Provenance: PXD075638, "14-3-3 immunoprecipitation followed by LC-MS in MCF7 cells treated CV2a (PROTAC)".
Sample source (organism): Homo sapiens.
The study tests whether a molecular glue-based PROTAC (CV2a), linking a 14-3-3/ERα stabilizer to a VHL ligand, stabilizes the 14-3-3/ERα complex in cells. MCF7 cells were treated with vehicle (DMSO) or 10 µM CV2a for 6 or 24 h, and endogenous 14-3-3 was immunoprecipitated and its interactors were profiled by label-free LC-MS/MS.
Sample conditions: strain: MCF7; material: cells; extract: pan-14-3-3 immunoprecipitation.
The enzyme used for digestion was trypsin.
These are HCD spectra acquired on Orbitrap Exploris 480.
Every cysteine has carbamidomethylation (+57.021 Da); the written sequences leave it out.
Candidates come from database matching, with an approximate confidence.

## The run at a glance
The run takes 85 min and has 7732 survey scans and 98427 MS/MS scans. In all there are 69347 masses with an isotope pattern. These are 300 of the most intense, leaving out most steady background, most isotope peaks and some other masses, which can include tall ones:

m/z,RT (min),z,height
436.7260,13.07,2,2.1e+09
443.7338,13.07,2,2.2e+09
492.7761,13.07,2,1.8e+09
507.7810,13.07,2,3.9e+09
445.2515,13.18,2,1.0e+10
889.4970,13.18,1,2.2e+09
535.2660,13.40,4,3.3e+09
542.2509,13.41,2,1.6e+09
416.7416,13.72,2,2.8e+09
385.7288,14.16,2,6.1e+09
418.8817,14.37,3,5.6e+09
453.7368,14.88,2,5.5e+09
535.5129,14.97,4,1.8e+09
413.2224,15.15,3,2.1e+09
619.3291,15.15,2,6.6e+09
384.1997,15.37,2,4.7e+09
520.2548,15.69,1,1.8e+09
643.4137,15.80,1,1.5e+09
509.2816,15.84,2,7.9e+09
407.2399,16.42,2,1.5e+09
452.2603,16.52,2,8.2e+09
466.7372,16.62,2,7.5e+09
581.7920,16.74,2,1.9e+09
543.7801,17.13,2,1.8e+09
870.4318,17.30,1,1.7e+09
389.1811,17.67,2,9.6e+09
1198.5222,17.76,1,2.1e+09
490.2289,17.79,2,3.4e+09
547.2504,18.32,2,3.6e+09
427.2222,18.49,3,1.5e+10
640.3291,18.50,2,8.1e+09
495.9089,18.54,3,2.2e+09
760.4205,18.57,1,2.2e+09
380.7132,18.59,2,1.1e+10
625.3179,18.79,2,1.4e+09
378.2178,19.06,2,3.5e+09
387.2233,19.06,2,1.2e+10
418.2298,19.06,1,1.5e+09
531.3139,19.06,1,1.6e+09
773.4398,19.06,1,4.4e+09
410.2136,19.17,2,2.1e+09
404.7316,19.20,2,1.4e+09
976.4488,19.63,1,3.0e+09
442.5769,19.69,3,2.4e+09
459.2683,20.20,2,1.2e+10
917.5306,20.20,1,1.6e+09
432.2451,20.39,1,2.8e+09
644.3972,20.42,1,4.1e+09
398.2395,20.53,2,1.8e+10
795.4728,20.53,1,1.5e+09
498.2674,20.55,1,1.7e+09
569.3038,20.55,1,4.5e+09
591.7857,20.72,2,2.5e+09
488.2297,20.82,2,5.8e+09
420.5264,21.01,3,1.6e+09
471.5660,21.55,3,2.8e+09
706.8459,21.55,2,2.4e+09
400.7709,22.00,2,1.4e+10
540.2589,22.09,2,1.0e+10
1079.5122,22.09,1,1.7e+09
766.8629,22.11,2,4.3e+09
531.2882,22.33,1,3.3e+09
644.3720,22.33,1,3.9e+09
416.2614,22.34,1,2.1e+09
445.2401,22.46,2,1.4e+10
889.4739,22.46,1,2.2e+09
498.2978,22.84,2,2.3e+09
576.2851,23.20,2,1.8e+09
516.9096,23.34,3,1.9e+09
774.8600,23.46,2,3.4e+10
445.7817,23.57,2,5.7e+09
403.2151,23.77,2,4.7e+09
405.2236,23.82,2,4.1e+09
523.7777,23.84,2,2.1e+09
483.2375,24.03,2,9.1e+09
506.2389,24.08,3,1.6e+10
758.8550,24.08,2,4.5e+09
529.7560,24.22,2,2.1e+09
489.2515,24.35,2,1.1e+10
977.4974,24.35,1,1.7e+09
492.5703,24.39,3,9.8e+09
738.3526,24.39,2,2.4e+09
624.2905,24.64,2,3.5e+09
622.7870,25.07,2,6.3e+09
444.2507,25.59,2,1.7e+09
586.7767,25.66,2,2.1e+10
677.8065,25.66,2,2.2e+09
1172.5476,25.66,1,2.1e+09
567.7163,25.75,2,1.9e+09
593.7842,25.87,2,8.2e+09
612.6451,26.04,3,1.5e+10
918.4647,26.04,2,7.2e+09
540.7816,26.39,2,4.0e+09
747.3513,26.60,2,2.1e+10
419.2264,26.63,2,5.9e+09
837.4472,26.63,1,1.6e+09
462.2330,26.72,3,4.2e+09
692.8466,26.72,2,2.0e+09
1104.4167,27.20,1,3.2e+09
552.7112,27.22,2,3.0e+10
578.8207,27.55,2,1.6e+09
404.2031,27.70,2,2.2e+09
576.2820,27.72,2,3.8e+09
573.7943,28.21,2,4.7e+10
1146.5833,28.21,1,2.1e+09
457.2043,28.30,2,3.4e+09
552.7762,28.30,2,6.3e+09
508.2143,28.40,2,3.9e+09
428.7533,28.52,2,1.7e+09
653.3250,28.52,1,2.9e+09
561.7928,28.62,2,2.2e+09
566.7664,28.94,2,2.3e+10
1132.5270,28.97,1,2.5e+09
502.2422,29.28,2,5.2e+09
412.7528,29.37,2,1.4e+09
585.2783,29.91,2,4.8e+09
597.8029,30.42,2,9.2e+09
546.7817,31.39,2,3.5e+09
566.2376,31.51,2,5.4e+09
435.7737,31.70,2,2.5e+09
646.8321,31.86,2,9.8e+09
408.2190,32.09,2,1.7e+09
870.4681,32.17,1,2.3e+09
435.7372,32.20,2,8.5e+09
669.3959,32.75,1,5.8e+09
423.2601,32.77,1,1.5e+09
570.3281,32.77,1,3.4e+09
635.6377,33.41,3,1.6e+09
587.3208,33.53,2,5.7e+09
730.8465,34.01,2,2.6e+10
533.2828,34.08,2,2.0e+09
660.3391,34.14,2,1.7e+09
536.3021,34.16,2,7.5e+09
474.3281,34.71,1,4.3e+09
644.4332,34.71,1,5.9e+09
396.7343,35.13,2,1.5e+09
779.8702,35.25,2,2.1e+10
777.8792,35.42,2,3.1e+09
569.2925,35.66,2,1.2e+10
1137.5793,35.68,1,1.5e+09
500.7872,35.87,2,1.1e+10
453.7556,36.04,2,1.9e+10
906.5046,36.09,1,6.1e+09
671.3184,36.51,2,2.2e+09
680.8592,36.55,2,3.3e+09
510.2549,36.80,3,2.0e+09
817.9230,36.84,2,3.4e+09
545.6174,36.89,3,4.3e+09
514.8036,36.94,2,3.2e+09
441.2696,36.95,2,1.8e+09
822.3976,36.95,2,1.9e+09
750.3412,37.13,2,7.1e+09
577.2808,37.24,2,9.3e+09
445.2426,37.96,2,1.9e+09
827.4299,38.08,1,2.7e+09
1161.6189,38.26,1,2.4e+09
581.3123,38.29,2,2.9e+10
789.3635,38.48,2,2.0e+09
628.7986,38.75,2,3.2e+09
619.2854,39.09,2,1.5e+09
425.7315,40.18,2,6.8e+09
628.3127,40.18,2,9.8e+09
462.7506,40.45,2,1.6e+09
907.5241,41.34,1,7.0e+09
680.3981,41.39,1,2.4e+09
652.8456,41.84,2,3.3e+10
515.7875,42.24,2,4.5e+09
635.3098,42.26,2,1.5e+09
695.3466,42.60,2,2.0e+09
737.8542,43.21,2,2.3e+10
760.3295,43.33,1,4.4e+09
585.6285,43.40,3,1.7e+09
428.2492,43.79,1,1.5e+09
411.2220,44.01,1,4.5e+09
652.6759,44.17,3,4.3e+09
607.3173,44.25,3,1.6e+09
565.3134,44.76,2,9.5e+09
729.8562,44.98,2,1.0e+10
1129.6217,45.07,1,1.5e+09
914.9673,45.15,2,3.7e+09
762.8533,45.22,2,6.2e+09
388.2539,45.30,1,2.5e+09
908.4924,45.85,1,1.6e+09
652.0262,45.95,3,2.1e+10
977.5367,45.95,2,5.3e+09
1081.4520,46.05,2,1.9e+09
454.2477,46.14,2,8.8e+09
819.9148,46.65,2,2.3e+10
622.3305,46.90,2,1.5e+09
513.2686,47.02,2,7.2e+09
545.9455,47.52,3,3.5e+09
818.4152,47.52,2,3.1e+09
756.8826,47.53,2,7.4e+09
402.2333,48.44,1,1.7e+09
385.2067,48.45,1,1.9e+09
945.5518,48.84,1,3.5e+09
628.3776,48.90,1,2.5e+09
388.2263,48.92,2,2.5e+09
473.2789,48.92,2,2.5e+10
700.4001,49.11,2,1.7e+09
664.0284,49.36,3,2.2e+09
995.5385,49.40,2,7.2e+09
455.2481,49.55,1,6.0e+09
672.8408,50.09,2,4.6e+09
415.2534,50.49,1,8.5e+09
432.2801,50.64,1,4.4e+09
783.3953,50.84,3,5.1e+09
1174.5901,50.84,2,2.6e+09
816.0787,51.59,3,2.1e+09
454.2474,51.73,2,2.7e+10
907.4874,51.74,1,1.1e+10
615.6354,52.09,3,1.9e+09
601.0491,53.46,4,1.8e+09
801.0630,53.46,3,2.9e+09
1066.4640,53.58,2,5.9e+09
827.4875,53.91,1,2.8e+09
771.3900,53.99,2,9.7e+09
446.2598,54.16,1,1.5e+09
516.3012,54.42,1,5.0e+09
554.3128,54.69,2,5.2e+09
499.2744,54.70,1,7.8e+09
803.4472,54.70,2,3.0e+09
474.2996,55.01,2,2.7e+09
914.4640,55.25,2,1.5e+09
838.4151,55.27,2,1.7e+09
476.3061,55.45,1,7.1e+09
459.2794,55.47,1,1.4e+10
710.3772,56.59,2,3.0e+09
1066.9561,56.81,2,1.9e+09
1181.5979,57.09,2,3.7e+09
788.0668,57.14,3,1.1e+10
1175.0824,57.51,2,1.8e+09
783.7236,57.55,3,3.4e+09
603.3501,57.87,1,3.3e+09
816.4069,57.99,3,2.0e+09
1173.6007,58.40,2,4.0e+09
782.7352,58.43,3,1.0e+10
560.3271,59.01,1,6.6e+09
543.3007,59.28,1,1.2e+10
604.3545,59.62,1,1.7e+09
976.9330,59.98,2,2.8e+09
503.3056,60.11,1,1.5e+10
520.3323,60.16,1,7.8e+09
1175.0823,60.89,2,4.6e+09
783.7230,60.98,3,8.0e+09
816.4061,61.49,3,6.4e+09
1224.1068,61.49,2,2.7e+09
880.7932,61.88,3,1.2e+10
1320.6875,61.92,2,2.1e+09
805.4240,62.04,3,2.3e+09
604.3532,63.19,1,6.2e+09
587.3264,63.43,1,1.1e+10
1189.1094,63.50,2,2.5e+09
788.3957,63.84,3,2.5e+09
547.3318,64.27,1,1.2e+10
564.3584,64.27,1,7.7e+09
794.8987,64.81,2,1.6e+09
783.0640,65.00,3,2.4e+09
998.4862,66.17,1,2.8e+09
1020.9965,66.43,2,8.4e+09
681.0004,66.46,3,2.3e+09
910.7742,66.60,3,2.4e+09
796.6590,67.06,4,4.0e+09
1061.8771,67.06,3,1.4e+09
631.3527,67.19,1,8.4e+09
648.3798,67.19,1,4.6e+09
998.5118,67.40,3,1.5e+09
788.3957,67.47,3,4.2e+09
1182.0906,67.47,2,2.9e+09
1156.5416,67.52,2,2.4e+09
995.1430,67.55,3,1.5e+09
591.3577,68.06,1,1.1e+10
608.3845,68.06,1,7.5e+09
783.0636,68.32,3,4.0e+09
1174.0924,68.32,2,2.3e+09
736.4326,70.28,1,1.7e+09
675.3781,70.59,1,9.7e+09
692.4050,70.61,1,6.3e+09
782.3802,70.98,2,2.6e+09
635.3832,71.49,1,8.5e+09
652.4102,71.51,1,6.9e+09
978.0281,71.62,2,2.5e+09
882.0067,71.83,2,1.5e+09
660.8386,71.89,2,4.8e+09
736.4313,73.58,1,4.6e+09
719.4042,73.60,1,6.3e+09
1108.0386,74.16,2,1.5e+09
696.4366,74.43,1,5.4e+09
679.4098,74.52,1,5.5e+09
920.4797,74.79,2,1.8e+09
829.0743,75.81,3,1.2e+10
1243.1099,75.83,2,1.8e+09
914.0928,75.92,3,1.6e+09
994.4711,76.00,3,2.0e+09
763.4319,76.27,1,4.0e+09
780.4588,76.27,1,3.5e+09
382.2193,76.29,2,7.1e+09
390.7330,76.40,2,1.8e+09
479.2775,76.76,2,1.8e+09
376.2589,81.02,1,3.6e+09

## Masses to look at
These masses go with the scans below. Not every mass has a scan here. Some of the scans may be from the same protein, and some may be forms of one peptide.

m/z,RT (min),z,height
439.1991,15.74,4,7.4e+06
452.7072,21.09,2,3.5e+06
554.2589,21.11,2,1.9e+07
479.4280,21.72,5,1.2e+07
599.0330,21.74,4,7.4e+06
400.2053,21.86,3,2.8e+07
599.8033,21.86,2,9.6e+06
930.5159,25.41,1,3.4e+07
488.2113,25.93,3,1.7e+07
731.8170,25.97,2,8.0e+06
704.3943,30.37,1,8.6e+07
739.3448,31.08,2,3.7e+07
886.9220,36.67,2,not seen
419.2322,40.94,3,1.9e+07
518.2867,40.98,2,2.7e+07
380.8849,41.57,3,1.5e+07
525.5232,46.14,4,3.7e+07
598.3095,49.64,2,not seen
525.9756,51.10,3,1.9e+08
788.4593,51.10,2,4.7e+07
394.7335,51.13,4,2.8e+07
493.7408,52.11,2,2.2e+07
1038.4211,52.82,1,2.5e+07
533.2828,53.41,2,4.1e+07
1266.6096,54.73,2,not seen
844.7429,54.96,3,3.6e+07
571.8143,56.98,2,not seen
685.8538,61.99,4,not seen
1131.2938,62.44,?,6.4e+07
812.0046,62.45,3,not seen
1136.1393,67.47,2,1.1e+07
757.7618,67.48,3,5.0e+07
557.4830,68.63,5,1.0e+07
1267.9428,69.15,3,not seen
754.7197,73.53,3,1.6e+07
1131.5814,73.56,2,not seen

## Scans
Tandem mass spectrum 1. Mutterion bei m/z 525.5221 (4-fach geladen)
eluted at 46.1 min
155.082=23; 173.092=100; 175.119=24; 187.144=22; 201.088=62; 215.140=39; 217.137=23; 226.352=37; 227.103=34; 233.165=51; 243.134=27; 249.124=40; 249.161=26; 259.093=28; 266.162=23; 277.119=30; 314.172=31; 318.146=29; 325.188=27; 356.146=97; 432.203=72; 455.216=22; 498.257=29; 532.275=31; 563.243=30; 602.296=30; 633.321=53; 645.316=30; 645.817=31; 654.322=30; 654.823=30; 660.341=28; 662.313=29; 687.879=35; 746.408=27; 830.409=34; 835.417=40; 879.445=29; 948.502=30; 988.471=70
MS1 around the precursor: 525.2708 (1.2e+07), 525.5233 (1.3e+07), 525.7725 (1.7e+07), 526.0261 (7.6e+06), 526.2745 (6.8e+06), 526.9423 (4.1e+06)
Fragment annotation: {"175.12": "y1", "432.20": "y3", "563.24": "y4", "662.31": "y5", "988.47": "y8", "233.17": "a2"}
Call: IFEELTLHKPTQVMPCR (prob. 0.90)
Source protein: Kelch-like ECH-associated protein 1 (KEAP1, Q14145)
Probable co-eluting peptide: KVAGMDVELTVEER, 3+, precursor 525.94. Ions: y4 532.28, b6 602.30, y5 633.32, y6 746.41, b8 830.41

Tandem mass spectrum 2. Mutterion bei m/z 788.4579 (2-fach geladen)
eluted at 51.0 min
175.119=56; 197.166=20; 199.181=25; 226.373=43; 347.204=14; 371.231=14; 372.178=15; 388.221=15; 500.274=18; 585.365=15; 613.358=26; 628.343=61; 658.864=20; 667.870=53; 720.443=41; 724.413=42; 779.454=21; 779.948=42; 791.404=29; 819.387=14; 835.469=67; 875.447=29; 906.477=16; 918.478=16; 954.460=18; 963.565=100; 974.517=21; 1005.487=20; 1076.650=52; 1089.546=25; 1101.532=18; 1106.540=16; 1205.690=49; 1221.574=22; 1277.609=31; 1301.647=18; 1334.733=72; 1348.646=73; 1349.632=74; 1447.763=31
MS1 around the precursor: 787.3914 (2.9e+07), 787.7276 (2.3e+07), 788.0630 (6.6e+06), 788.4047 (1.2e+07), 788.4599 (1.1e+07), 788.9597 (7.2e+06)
Fragment annotation: {"175.12": "y1", "347.20": "y3", "720.44": "y6", "835.47": "y7", "963.57": "y8", "1076.65": "y9", "1205.69": "y10", "1334.73": "y11", "667.87": "y11++", "724.41": "y12++", "371.23": "b3", "500.27": "b4", "613.36": "b5", "658.86": "y11-H2O++", "585.37": "a5", "779.45": "precursor-H2O++", "779.95": "precursor-NH3++", "372.18": "internal IEE"}
Call: KIEEIKDFLLTAR (prob. 0.99)
Source protein: Large ribosomal subunit protein eL38 (RPL38, P63173)

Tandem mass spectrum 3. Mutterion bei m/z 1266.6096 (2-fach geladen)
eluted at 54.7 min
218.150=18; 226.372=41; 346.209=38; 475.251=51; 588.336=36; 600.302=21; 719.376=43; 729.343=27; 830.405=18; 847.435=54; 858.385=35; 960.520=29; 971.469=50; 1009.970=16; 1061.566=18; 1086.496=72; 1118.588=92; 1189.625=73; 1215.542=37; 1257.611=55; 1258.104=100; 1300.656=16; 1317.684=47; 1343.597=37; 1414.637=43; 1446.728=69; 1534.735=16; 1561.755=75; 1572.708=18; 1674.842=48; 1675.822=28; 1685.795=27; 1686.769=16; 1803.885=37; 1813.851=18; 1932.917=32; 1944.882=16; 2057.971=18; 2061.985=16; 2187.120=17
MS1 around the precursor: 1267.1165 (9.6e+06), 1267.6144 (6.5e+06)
Fragment annotation: {"218.15": "y2", "346.21": "y3", "475.25": "y4", "588.34": "y5", "719.38": "y6", "847.44": "y7", "960.52": "y8", "1061.57": "y9", "1118.59": "y10", "1189.63": "y11", "1317.68": "y12", "1446.73": "y13", "1561.76": "y14", "1674.84": "y15", "1803.89": "y16", "1932.92": "y17", "2061.99": "y18", "600.30": "b5", "729.34": "b6", "858.39": "b7", "971.47": "b8", "1086.50": "b9", "1215.54": "b10", "1343.60": "b11", "1414.64": "b12", "1572.71": "b14", "1685.80": "b15", "1813.85": "b16", "1944.88": "b17", "2057.97": "b18", "830.41": "y7-NH3", "1300.66": "y12-NH3", "1257.61": "precursor-H2O++", "1258.10": "precursor-NH3++"}
Call: VKDQEEELDEQAGTIQMLEQAK (prob. 0.98)
Source protein: Unconventional myosin-XVIIIa (MYO18A, Q92614)

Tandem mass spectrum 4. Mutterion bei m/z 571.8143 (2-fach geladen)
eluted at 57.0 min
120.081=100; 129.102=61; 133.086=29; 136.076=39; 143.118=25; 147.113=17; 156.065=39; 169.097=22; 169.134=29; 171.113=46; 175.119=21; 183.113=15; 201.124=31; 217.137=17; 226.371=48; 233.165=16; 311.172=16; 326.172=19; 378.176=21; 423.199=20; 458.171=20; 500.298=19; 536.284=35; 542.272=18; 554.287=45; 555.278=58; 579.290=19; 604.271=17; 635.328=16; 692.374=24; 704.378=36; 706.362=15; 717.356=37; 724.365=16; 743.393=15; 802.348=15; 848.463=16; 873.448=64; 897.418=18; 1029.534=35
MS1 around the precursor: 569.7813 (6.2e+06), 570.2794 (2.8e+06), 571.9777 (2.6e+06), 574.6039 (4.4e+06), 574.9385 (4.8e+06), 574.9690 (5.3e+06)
Fragment annotation: {"604.27": "y5", "717.36": "y6", "873.45": "y8", "1029.53": "y10", "171.11": "b2", "848.46": "b9", "143.12": "a2", "423.20": "internal IDGH", "136.08": "immonium Y"}
Call: IGVGVIDGHIY (prob. 0.99)
Source protein: Kelch-like ECH-associated protein 1 (KEAP1, Q14145)

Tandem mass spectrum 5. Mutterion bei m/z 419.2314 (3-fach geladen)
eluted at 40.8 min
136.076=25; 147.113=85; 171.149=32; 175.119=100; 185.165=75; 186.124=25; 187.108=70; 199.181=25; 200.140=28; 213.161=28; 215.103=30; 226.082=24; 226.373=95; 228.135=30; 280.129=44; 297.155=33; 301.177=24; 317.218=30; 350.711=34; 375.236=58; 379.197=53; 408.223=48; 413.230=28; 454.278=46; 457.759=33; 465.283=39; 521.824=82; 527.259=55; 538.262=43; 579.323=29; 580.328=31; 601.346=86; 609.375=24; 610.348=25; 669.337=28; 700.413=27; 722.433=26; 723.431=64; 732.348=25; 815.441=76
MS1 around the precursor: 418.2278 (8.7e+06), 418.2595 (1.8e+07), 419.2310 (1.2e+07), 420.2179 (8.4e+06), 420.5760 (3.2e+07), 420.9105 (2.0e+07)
Fragment annotation: {"147.11": "y1", "317.22": "y3", "454.28": "y4", "601.35": "y5", "301.18": "y5++", "700.41": "y6", "350.71": "y6++", "815.44": "y7", "408.22": "y7++", "457.76": "y8++", "226.08": "b2-NH3", "538.26": "b5-H2O", "413.23": "precursor-H2O+++"}
Call: QNVVDVFHAVK (prob. 0.99)
Source protein: Receptor-type tyrosine-protein phosphatase kappa (PTPRK, Q15262)

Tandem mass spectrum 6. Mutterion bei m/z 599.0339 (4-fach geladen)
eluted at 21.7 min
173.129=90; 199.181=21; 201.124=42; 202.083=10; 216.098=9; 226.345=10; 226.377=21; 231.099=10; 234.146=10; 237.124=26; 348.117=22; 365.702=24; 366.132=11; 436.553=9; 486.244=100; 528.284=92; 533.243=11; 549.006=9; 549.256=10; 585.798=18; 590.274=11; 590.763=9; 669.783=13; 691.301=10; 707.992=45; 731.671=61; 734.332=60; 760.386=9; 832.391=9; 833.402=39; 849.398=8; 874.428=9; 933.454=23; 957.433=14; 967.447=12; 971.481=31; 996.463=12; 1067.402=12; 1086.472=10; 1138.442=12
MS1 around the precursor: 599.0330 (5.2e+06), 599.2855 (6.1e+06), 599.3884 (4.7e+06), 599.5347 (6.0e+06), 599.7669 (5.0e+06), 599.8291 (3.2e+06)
Fragment annotation: {"365.70": "y6++", "528.28": "y9++", "585.80": "y10++", "436.55": "y11+++", "731.67": "y19+++", "549.01": "y19++++", "201.12": "b2", "957.43": "b9", "1086.47": "b10", "669.78": "b12++", "707.99": "b19+++", "173.13": "a2", "216.10": "internal NT", "549.26": "y19++++ isotope"}
Call: SLAPDRSDDEHDPLDNTSRPR (prob. 0.90)
Source protein: Unconventional myosin-XVIIIa (MYO18A, Q92614)

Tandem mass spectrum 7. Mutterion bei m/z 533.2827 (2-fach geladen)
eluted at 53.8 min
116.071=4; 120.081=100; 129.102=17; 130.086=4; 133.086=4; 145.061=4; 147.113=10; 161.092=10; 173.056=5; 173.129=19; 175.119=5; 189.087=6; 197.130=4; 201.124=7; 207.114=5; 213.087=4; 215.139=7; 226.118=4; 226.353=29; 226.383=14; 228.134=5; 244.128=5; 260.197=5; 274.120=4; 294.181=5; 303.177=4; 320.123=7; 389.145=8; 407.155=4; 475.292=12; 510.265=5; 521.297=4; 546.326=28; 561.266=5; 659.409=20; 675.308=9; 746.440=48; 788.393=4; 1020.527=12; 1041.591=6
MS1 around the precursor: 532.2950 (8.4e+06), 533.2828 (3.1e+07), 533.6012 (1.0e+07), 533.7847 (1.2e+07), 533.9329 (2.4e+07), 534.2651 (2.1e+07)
Fragment annotation: {"147.11": "y1", "260.20": "y2", "475.29": "y4", "546.33": "y5", "659.41": "y6", "746.44": "y7", "173.06": "b2", "320.12": "b3", "407.16": "b4", "129.10": "y1-H2O", "130.09": "y1-NH3", "389.15": "b4-H2O", "145.06": "a2", "173.13": "internal SL-CO", "201.12": "internal SL", "120.08": "immonium F"}
Call: DGFSLASQLK (prob. 0.99)
Source protein: Unconventional myosin-XVIIIa (MYO18A, Q92614)

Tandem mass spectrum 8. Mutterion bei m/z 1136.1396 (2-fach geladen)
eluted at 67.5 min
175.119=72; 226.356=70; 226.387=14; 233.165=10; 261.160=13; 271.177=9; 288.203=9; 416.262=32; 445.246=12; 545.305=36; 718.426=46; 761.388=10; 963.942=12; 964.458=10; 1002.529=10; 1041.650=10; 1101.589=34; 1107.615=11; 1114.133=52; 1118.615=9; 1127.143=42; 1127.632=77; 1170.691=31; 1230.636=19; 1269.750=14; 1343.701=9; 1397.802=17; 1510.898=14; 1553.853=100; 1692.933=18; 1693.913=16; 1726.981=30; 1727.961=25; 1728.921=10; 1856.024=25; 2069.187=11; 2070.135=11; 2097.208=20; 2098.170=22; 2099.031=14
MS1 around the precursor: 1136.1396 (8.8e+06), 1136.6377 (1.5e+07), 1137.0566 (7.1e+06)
Fragment annotation: {"175.12": "y1", "288.20": "y2", "416.26": "y3", "545.31": "y4", "761.39": "y6", "1002.53": "y8", "1101.59": "y9", "1230.64": "y10", "1553.85": "y13", "261.16": "b2", "718.43": "b6", "1041.65": "b9", "1170.69": "b10", "1269.75": "b11", "1397.80": "b12", "1510.90": "b13", "1726.98": "b15", "1856.02": "b16", "271.18": "y2-NH3", "1692.93": "y14-NH3", "445.25": "b4-H2O", "233.17": "a2", "1127.14": "precursor-H2O++", "1127.63": "precursor-NH3++"}
Call: LFTTVRPLIEVQLSEEQIR (prob. 0.99)
Source protein: Unconventional myosin-XVIIIa (MYO18A, Q92614)

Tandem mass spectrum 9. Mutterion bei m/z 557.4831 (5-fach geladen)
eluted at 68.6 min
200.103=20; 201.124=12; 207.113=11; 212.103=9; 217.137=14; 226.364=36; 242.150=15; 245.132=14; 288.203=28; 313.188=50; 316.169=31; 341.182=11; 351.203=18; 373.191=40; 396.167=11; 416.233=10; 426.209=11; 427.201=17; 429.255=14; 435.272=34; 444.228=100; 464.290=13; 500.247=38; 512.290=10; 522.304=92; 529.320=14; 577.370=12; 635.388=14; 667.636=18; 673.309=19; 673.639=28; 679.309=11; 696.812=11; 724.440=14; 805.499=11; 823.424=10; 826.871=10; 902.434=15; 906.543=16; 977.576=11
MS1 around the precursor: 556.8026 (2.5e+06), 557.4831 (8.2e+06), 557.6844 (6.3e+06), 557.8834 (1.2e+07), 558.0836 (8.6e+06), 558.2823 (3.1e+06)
Fragment annotation: {"288.20": "y2", "435.27": "y3", "522.30": "y4", "635.39": "y5", "805.50": "y7", "906.54": "y8", "977.58": "y9", "679.31": "b18+++", "396.17": "b3-NH3", "696.81": "b12-NH3++", "826.87": "b14-NH3++"}
Call: QFHFTGWPDHGVPYHATGLLSFIR (prob. 0.90)
Source protein: Receptor-type tyrosine-protein phosphatase kappa (PTPRK, Q15262)

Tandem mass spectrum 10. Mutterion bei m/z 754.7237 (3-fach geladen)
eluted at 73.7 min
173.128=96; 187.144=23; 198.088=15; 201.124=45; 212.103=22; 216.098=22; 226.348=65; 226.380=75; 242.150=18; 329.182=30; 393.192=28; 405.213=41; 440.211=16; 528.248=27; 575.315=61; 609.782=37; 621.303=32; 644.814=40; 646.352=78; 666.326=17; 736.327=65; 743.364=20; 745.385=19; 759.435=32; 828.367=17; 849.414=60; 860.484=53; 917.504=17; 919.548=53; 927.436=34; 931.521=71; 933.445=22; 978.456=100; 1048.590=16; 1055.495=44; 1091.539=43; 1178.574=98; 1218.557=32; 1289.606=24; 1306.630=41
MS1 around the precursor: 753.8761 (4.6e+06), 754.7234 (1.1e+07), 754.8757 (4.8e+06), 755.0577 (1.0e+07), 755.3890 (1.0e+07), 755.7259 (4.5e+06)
Fragment annotation: {"405.21": "y4", "575.32": "y6", "646.35": "y7", "759.44": "y8", "860.48": "y9", "931.52": "y10", "828.37": "b7", "927.44": "b8", "1055.50": "b9", "528.25": "b9++", "1218.56": "b10", "609.78": "b10++", "666.33": "b11++", "743.36": "b13-H2O++", "242.15": "internal IAG"}
Call: TTSCQHLVQYLATIAGISGNK (prob. 0.99)
Source protein: Unconventional myosin-XVIIIa (MYO18A, Q92614)
Probable co-eluting peptide: TVQSLEIDLDSMR, 2+, precursor 753.88. Ions: b2 201.12, b3 329.18, y3 393.19, y5 621.30, y6 736.33, y7 849.41, y8 978.46, y9 1091.54, y10 1178.57, y11 1306.63

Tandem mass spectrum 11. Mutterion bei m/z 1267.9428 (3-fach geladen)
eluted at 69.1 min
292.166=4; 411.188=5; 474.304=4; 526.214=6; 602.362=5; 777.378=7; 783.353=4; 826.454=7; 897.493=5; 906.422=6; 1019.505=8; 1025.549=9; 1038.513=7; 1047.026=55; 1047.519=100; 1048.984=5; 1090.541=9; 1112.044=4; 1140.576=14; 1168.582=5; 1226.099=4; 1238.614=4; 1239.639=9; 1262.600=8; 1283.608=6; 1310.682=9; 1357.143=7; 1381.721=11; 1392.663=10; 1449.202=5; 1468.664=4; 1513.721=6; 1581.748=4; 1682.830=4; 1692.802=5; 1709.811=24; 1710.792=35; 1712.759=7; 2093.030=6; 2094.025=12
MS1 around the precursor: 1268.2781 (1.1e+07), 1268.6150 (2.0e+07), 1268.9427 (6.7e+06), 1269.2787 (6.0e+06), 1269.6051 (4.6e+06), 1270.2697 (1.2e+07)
Fragment annotation: {"474.30": "y4", "602.36": "y5", "826.45": "y7", "897.49": "y8", "1025.55": "y9", "1140.58": "y10", "1239.64": "y11", "1310.68": "y12", "1381.72": "y13", "2093.03": "y20", "1047.03": "y20++", "292.17": "b2", "777.38": "b6", "906.42": "b7", "1019.51": "b8", "1090.54": "b9", "1038.51": "y20-NH3++", "411.19": "internal PPTD", "526.21": "internal PPTDD", "1047.52": "y20++ isotope", "2094.03": "y20 isotope"}
Call: YKEENIELAFDDLEPPTDDSVAAVDQASHQSLVR (prob. 0.90)
Source protein: Unconventional myosin-XVIIIa (MYO18A, Q92614)

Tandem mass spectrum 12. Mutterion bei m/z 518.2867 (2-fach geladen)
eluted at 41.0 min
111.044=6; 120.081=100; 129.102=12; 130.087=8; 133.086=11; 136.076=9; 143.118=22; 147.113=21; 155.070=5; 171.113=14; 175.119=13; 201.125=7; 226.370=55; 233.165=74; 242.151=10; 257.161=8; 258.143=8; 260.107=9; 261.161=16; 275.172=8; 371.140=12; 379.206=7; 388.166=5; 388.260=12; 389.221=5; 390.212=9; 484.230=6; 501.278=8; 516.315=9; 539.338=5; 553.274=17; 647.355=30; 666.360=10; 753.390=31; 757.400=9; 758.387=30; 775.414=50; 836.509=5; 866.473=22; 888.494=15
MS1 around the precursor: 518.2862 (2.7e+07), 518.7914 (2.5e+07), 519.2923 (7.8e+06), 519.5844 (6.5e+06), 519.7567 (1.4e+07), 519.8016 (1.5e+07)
Fragment annotation: {"147.11": "y1", "275.17": "y2", "388.26": "y3", "516.32": "y4", "647.36": "y5", "775.41": "y6", "888.49": "y7", "261.16": "b2", "389.22": "b3", "129.10": "y1-H2O", "130.09": "y1-NH3", "257.16": "y2-H2O", "258.14": "y2-NH3", "758.39": "y6-NH3", "233.17": "a2", "242.15": "internal LQ", "260.11": "internal QM", "388.17": "internal QMQ", "120.08": "immonium F"}
Call: FLQMQLQK (prob. 0.99)
Source protein: Kelch-like ECH-associated protein 1 (KEAP1, Q14145)

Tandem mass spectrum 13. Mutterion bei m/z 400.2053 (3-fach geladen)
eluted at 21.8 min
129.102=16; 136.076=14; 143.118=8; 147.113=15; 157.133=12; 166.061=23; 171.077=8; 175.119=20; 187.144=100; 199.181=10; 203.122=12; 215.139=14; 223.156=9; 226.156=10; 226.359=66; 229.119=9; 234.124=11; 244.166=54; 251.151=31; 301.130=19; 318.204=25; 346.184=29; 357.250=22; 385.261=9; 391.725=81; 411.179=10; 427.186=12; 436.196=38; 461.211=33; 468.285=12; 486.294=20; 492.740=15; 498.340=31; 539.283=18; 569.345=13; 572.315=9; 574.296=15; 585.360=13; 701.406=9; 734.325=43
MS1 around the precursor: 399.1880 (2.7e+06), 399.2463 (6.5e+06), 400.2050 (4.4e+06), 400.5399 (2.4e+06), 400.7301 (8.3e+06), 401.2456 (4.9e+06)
Fragment annotation: {"175.12": "y1", "346.18": "y4", "461.21": "y5", "574.30": "y6", "734.33": "y7", "436.20": "y8++", "492.74": "y9++", "215.14": "b2", "187.14": "a2", "411.18": "internal IHC"}
Call: TIIHCLN(+0.98)GGGR (prob. 0.99)
Source protein: Receptor-type tyrosine-protein phosphatase kappa (PTPRK, Q15262)

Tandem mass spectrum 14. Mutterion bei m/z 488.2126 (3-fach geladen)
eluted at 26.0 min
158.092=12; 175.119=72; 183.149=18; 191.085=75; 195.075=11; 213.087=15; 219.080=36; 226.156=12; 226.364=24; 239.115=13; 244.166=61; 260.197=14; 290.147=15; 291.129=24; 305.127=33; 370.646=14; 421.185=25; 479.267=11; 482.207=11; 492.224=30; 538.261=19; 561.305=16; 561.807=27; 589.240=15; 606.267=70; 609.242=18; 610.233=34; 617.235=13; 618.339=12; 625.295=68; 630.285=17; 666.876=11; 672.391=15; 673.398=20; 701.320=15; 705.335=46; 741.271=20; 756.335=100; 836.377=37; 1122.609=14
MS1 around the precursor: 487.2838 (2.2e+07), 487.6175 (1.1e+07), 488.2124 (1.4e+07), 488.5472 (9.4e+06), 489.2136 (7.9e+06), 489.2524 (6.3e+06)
Fragment annotation: {"175.12": "y1", "290.15": "y2", "421.19": "y3", "492.22": "y4", "606.27": "y5", "705.34": "y6", "836.38": "y7", "158.09": "y1-NH3", "589.24": "y5-NH3", "609.24": "b5-H2O", "610.23": "b5-NH3", "305.13": "b5-H2O++", "741.27": "b6-NH3", "370.65": "b6-H2O++", "482.21": "precursor-H2O+++", "239.12": "internal TH"}
Call: QEMTHMVNAMDR (prob. 0.99)
Source protein: Receptor-type tyrosine-protein phosphatase kappa (PTPRK, Q15262)

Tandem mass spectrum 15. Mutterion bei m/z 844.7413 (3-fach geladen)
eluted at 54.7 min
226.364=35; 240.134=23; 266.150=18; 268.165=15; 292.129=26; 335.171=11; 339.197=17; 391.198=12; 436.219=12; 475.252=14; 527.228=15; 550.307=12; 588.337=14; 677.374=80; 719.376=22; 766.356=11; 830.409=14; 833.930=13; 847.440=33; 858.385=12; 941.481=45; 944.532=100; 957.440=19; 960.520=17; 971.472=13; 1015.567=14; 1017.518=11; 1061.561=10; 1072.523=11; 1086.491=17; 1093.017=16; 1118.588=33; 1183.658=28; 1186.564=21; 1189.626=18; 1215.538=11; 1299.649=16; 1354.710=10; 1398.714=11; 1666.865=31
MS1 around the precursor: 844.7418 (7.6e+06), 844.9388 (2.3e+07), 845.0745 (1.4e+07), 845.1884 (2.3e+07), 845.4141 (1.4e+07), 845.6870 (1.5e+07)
Same neutral mass as scan 3, at another charge and at about the same time. Recurring here: that scan's y4, y5, y6, y7, y8, y9, y10 and y11.
Fragment annotation: {"475.25": "y4", "588.34": "y5", "719.38": "y6", "847.44": "y7", "960.52": "y8", "1061.56": "y9", "1118.59": "y10", "1189.63": "y11", "858.39": "b7", "971.47": "b8", "1086.49": "b9", "1215.54": "b10", "830.41": "y7-NH3"}
Call: VKDQEEELDEQAGTIQMLEQAK (prob. 0.99)
Source protein: Unconventional myosin-XVIIIa (MYO18A, Q92614)
Probable co-eluting peptide: GAPSPGVLGPHASEPQLAPPACTPAAPAVPGPPGPR, 4+, precursor 844.69. Ions: y7 677.37, y10 944.53, y11 1015.57, y13 1183.66, b18 1666.87

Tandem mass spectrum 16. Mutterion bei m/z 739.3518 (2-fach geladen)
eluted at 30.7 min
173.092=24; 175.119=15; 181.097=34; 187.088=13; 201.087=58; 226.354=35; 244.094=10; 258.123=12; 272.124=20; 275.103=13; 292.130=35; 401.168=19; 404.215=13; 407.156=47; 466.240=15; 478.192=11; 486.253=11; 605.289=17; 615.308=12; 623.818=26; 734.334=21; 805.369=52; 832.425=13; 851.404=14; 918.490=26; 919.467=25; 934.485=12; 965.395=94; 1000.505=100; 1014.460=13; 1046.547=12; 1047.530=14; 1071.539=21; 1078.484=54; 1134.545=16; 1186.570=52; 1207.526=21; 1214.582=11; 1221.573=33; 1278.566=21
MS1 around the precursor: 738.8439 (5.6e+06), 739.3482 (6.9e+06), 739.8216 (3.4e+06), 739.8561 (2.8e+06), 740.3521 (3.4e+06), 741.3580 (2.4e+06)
Fragment annotation: {"486.25": "y4", "832.43": "y7", "1000.51": "y9", "1071.54": "y10", "1186.57": "y11", "292.13": "b2", "407.16": "b3", "478.19": "b4", "275.10": "b2-NH3"}
Call: YQDAPAAQFMAHK (prob. 0.90)
Source protein: Kelch-like ECH-associated protein 1 (KEAP1, Q14145)
Probable co-eluting peptide: AEAELCAEAEETR, 2+, precursor 739.82. Ions: y1 175.12, b2 201.09, b3 272.12, b4 401.17, y5 605.29, y6 734.33, y7 805.37, y8 965.40, y9 1078.48, y10 1207.53, y11 1278.57

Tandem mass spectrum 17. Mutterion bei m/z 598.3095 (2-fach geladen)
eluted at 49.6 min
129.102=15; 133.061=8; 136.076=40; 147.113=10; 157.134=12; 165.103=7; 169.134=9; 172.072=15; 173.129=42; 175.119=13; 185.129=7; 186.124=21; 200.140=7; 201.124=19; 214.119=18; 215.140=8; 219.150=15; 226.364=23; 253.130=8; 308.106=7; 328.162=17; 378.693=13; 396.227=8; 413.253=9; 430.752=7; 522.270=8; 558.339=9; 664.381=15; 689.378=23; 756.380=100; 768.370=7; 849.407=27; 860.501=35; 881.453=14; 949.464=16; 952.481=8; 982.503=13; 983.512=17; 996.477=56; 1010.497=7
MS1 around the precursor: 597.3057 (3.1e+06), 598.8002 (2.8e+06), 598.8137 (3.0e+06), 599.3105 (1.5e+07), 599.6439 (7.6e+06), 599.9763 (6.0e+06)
Fragment annotation: {"147.11": "y1", "881.45": "y7", "982.50": "y8", "214.12": "b2", "129.10": "y1-H2O", "768.37": "b7-NH3", "186.12": "a2", "136.08": "immonium Y"}
Call: NVTGWLNYTK (prob. 0.70)
Source protein: Unconventional myosin-XVIIIa (MYO18A, Q92614), if the peptide is right

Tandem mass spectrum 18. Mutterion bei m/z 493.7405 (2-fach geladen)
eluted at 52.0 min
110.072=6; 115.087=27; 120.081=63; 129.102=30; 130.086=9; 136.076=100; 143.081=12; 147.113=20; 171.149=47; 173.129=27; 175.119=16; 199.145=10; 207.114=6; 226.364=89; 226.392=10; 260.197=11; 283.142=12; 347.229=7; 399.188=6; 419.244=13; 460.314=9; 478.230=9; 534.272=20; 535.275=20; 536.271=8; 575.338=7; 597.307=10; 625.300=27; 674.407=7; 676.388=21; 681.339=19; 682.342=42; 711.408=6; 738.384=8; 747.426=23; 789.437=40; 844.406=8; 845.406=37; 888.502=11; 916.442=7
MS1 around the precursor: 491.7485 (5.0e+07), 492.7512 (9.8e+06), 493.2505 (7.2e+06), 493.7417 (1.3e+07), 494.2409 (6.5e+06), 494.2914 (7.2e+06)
Fragment annotation: {"175.12": "y1", "419.24": "y3", "534.27": "y4", "681.34": "y5", "844.41": "y6", "143.08": "b2", "115.09": "a2", "120.08": "immonium F", "136.08": "immonium Y"}
Call: AAYFDMIR (prob. 0.99)
Source protein: Receptor-type tyrosine-protein phosphatase kappa (PTPRK, Q15262)

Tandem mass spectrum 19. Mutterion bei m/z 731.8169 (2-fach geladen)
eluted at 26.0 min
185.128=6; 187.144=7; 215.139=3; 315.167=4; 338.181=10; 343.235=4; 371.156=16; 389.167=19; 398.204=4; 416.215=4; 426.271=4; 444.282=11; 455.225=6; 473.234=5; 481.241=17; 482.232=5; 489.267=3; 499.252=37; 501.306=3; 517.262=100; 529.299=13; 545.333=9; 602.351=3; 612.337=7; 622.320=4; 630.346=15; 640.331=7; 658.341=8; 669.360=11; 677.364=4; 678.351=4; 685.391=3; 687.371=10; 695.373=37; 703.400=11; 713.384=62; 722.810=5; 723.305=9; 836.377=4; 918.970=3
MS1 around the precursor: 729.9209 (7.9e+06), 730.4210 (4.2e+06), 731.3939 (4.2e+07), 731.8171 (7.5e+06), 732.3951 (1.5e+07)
Fragment annotation: {"836.38": "y7", "722.81": "precursor-H2O++", "723.31": "precursor-NH3++"}
Call: QEMTHMVNAMDR (prob. 0.60)
Source protein: Receptor-type tyrosine-protein phosphatase kappa (PTPRK, Q15262), if the peptide is right

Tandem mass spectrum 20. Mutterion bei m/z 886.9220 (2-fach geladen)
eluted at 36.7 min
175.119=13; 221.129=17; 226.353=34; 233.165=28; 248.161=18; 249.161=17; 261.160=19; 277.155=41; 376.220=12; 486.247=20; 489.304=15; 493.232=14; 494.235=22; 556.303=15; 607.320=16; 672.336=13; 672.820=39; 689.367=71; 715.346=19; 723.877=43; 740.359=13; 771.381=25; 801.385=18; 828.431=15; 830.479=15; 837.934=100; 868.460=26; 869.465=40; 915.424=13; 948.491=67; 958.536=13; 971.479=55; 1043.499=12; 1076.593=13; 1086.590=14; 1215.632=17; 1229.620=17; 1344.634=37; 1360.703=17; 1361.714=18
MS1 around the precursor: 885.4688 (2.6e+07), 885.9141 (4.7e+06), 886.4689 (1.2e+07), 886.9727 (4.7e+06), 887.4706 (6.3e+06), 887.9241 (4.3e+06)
Fragment annotation: {"175.12": "y1", "801.39": "y8", "915.42": "y9", "1043.50": "y10", "1344.63": "y13", "672.82": "y13++"}
Call: IVDTPGFQNPEQGGSAR (prob. 0.80)
Source protein: Unconventional myosin-XVIIIa (MYO18A, Q92614), if the peptide is right

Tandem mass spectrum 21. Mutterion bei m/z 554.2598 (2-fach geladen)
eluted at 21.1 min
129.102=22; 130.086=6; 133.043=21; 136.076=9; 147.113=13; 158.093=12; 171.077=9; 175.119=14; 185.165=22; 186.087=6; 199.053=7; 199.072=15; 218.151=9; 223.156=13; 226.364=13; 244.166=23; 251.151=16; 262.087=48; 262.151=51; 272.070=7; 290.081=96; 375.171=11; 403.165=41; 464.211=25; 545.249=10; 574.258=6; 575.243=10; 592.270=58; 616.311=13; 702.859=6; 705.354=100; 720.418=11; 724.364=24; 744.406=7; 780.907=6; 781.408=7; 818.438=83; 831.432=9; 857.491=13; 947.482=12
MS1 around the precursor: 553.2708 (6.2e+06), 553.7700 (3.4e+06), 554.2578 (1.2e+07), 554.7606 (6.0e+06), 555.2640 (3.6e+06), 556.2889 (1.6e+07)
Fragment annotation: {"175.12": "y1", "262.15": "y2", "464.21": "y4", "592.27": "y5", "705.35": "y6", "818.44": "y7", "947.48": "y8", "290.08": "b2", "403.17": "b3", "158.09": "y1-NH3", "574.26": "y5-H2O", "575.24": "y5-NH3", "272.07": "b2-H2O", "133.04": "a1", "262.09": "a2", "375.17": "a3", "545.25": "precursor-H2O++"}
Call: CEILQSDSR (prob. 0.99)
Source protein: Kelch-like ECH-associated protein 1 (KEAP1, Q14145)

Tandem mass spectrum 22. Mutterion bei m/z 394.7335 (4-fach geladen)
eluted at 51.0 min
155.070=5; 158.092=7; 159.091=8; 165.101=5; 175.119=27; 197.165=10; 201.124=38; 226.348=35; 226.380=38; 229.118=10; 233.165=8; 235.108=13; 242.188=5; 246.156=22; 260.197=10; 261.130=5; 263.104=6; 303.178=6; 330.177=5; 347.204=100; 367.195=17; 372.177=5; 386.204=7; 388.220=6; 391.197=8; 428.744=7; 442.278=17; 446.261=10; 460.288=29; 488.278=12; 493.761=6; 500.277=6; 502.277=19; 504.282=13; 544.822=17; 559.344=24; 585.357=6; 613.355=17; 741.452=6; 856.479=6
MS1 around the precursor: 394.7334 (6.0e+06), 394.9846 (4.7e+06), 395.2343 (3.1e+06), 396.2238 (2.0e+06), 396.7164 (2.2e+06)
The same neutral mass as scan 2, at another charge and at about the same time. The peaks in common include that scan's b4, b5, y1 and y3.
Fragment annotation: {"175.12": "y1", "246.16": "y2", "347.20": "y3", "460.29": "y4", "242.19": "b2", "500.28": "b4", "613.36": "b5", "741.45": "b6", "856.48": "b7", "428.74": "b7++", "502.28": "b8++", "158.09": "y1-NH3", "330.18": "y3-NH3", "165.10": "y3-H2O++", "442.28": "y4-H2O", "493.76": "b8-NH3++", "585.36": "a5", "235.11": "internal DF-CO", "263.10": "internal DF", "372.18": "internal IEE", "391.20": "internal KDF", "504.28": "internal IKDF"}
Call: KIEEIKDFLLTAR (prob. 0.99)
Source protein: Large ribosomal subunit protein eL38 (RPL38, P63173)

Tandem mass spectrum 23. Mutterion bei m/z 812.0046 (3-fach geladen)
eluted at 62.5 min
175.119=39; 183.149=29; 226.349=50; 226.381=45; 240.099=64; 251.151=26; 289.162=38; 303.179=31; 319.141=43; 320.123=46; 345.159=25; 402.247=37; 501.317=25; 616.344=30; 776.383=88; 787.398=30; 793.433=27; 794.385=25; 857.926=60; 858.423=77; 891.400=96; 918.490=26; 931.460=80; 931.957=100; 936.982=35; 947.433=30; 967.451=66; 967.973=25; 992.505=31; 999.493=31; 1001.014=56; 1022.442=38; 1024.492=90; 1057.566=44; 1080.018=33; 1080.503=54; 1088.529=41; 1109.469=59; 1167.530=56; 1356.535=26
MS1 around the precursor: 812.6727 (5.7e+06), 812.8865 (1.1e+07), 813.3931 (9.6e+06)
Fragment annotation: {"175.12": "y1", "289.16": "y2", "402.25": "y3", "501.32": "y4", "616.34": "y5", "776.38": "y6", "891.40": "y7", "1022.44": "y8", "1109.47": "y9", "1356.54": "y11", "787.40": "b7", "947.43": "b8"}
Call: YGPIQVECMSCSMDCDVINR (prob. 0.99)
Source protein: Receptor-type tyrosine-protein phosphatase kappa (PTPRK, Q15262)

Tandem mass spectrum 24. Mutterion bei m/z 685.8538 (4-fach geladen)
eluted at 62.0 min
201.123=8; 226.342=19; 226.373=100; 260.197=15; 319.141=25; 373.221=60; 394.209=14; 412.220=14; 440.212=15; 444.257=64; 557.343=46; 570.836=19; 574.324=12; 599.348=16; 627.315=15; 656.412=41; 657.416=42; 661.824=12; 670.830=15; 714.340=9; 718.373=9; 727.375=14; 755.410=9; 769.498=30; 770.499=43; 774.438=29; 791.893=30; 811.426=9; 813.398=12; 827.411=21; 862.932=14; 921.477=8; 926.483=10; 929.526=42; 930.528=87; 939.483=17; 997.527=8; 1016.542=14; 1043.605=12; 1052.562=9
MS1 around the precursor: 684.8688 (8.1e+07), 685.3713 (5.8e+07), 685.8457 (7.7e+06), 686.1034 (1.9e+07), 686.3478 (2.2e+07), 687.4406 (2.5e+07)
Fragment annotation: {"260.20": "y2", "574.32": "y5", "774.44": "y7", "1016.54": "y9", "627.32": "b10++", "670.83": "b11++", "727.38": "b12++", "791.89": "b13++", "827.41": "b14++", "862.93": "b15++", "661.82": "b11-H2O++", "718.37": "b12-H2O++"}
Call: KKHELEMDLESLEAANQSLQADLK (prob. 0.90)
Source protein: Unconventional myosin-XVIIIa (MYO18A, Q92614)
Probable co-eluting peptide: GDGPICLVLAPTR, 2+, precursor 684.86. Ions: y3 373.22, b5 440.21, y4 444.26, y5 557.34, y6 656.41, y7 769.50, y8 929.53

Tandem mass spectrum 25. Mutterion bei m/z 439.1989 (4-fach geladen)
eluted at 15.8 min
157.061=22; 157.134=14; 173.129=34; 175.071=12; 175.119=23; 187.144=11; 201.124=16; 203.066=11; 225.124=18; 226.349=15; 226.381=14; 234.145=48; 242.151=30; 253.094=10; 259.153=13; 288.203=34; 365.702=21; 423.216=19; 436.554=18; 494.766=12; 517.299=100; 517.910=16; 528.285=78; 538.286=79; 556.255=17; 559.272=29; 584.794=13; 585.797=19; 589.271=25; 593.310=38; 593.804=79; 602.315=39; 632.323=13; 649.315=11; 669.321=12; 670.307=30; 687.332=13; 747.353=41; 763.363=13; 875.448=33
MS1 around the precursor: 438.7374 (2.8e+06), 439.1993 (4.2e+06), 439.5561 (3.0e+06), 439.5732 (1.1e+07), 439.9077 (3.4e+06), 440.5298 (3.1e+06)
Compared with scan 6, this peptide measures about 639.34 Da lighter. Recurring here: that scan's y6++, y9++, y10++ and y11+++.
Fragment annotation: {"175.12": "y1", "365.70": "y6++", "423.22": "y7++", "528.29": "y9++", "585.80": "y10++", "436.55": "y11+++", "517.91": "y13+++", "556.26": "y14+++", "203.07": "b2", "175.07": "a2"}
Call: SDDEHDPLDNTSRPR (prob. 0.99)
Source protein: Unconventional myosin-XVIIIa (MYO18A, Q92614)

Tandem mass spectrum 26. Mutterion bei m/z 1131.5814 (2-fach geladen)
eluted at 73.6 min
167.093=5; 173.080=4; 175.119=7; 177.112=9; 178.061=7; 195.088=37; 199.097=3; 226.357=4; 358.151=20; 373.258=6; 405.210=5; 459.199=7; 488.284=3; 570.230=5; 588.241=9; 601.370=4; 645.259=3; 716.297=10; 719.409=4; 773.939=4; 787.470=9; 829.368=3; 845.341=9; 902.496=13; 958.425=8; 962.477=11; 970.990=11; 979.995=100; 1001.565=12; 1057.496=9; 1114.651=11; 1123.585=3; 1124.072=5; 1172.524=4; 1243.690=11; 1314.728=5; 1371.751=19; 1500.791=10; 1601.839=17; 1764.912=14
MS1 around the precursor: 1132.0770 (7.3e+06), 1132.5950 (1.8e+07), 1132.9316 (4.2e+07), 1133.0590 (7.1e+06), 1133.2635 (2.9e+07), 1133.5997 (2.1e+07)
Fragment annotation: {"405.21": "y4"}
Call: TTSCQHLVQYLATIAGISGNK (prob. 0.60) or QNPTM(+15.99)FAWEIRDRLLAER (prob. 0.15)
Another sequence also explains some of the peaks.
Source protein: Unconventional myosin-XVIIIa (MYO18A, Q92614), if the peptide is right

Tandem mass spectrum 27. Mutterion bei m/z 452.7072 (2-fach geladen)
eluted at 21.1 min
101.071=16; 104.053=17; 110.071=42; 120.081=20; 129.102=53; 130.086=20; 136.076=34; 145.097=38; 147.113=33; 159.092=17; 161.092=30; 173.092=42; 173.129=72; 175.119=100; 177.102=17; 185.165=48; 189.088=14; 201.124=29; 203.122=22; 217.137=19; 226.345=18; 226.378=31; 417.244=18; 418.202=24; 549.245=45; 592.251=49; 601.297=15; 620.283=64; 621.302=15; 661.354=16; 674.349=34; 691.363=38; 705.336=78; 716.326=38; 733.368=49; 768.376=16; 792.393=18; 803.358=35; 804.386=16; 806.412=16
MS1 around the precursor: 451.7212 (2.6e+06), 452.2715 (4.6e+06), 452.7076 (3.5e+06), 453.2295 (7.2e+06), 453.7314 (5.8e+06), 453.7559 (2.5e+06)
Fragment annotation: {"147.11": "y1", "601.30": "y5", "716.33": "y6", "803.36": "y7", "189.09": "b2", "129.10": "y1-H2O", "130.09": "y1-NH3", "161.09": "a2", "120.08": "immonium F", "136.08": "immonium Y"}
Call: TSDSYGFK (prob. 0.99)
Source protein: Receptor-type tyrosine-protein phosphatase kappa (PTPRK, Q15262)

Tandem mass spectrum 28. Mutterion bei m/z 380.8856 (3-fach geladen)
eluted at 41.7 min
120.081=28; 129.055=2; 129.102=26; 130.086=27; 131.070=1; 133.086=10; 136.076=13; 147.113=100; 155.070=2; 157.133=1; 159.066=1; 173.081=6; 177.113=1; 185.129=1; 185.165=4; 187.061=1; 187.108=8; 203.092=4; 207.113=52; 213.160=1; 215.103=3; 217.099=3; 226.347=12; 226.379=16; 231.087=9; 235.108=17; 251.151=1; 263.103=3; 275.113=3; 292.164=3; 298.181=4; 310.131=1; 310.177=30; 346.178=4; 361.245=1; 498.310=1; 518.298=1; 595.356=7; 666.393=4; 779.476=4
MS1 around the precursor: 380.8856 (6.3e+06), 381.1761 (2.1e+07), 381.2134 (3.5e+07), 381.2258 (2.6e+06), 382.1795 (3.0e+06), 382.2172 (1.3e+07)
Fragment annotation: {"147.11": "y1", "361.25": "y3", "595.36": "y5", "298.18": "y5++", "666.39": "y6", "779.48": "y7", "263.10": "b2", "129.10": "y1-H2O", "130.09": "y1-NH3", "235.11": "a2", "157.13": "internal LA-CO", "185.13": "internal LA", "185.17": "internal VL-CO", "187.11": "internal DV-CO", "213.16": "internal VL", "215.10": "internal DV", "251.15": "internal HL", "120.08": "immonium F"}
Call: FDVLAPHLTK (prob. 0.99)
Source protein: Unconventional myosin-XVIIIa (MYO18A, Q92614)

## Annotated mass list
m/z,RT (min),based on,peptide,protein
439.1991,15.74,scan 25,SDDEHDPLDNTSRPR,MYO18A
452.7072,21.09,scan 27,TSDSYGFK,PTPRK
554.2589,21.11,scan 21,CEILQSDSR,KEAP1
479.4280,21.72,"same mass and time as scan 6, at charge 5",SLAPDRSDDEHDPLDNTSRPR,MYO18A
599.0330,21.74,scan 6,SLAPDRSDDEHDPLDNTSRPR,MYO18A
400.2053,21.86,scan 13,TIIHCLN(+0.98)GGGR,PTPRK
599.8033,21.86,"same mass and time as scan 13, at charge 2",TIIHCLN(+0.98)GGGR,PTPRK
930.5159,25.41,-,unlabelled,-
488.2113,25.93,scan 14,QEMTHMVNAMDR,PTPRK
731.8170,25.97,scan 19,QEMTHMVNAMDR (uncertain),"PTPRK, if the peptide is right"
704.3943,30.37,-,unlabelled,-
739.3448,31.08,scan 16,YQDAPAAQFMAHK,KEAP1
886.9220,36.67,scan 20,IVDTPGFQNPEQGGSAR (uncertain),"MYO18A, if the peptide is right"
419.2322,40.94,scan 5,QNVVDVFHAVK,PTPRK
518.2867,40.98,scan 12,FLQMQLQK,KEAP1
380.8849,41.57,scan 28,FDVLAPHLTK,MYO18A
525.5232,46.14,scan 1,IFEELTLHKPTQVMPCR,KEAP1
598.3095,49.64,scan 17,NVTGWLNYTK (uncertain),"MYO18A, if the peptide is right"
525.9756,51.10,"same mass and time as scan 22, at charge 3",KIEEIKDFLLTAR,RPL38
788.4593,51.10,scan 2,KIEEIKDFLLTAR,RPL38
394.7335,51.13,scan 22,KIEEIKDFLLTAR,RPL38
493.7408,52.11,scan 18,AAYFDMIR,PTPRK
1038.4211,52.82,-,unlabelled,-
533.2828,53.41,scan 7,DGFSLASQLK,MYO18A
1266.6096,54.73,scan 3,VKDQEEELDEQAGTIQMLEQAK,MYO18A
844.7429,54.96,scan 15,VKDQEEELDEQAGTIQMLEQAK,MYO18A
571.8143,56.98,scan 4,IGVGVIDGHIY,KEAP1
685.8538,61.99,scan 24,KKHELEMDLESLEAANQSLQADLK,MYO18A
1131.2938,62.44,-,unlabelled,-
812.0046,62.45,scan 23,YGPIQVECMSCSMDCDVINR,PTPRK
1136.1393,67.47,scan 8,LFTTVRPLIEVQLSEEQIR,MYO18A
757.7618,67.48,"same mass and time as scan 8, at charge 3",LFTTVRPLIEVQLSEEQIR,MYO18A
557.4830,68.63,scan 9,QFHFTGWPDHGVPYHATGLLSFIR,PTPRK
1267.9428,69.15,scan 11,YKEENIELAFDDLEPPTDDSVAAVDQASHQSLVR,MYO18A
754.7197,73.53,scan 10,TTSCQHLVQYLATIAGISGNK,MYO18A
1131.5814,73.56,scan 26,TTSCQHLVQYLATIAGISGNK (uncertain),"MYO18A, if the peptide is right"

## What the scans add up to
- Scans 1, 4, 12, 16 and 21: 5 peptides of Kelch-like ECH-associated protein 1 (KEAP1, Q14145). These scans cover residues 85-97, 280-296, 304-320 and 416-426 of its 624 residues.
- Scans 3, 6, 7, 8, 10, 11, 15, 24, 25 and 28: 9 peptides of Unconventional myosin-XVIIIa (MYO18A, Q92614). These scans cover residues 358-367, 505-525, 835-868, 1125-1134, 1239-1257, 1551-1572, 1900-1923 and 2014-2034 of its 2054 residues. Scans 17, 20 and 26 may belong here too.
- Scans 5, 9, 13, 14, 18, 23 and 27: 7 peptides of Receptor-type tyrosine-protein phosphatase kappa (PTPRK, Q15262). These scans cover residues 792-803, 881-888, 1042-1065, 1156-1163, 1294-1313, 1372-1382 and 1399-1409 of its 1439 residues. Scan 19 may belong here too.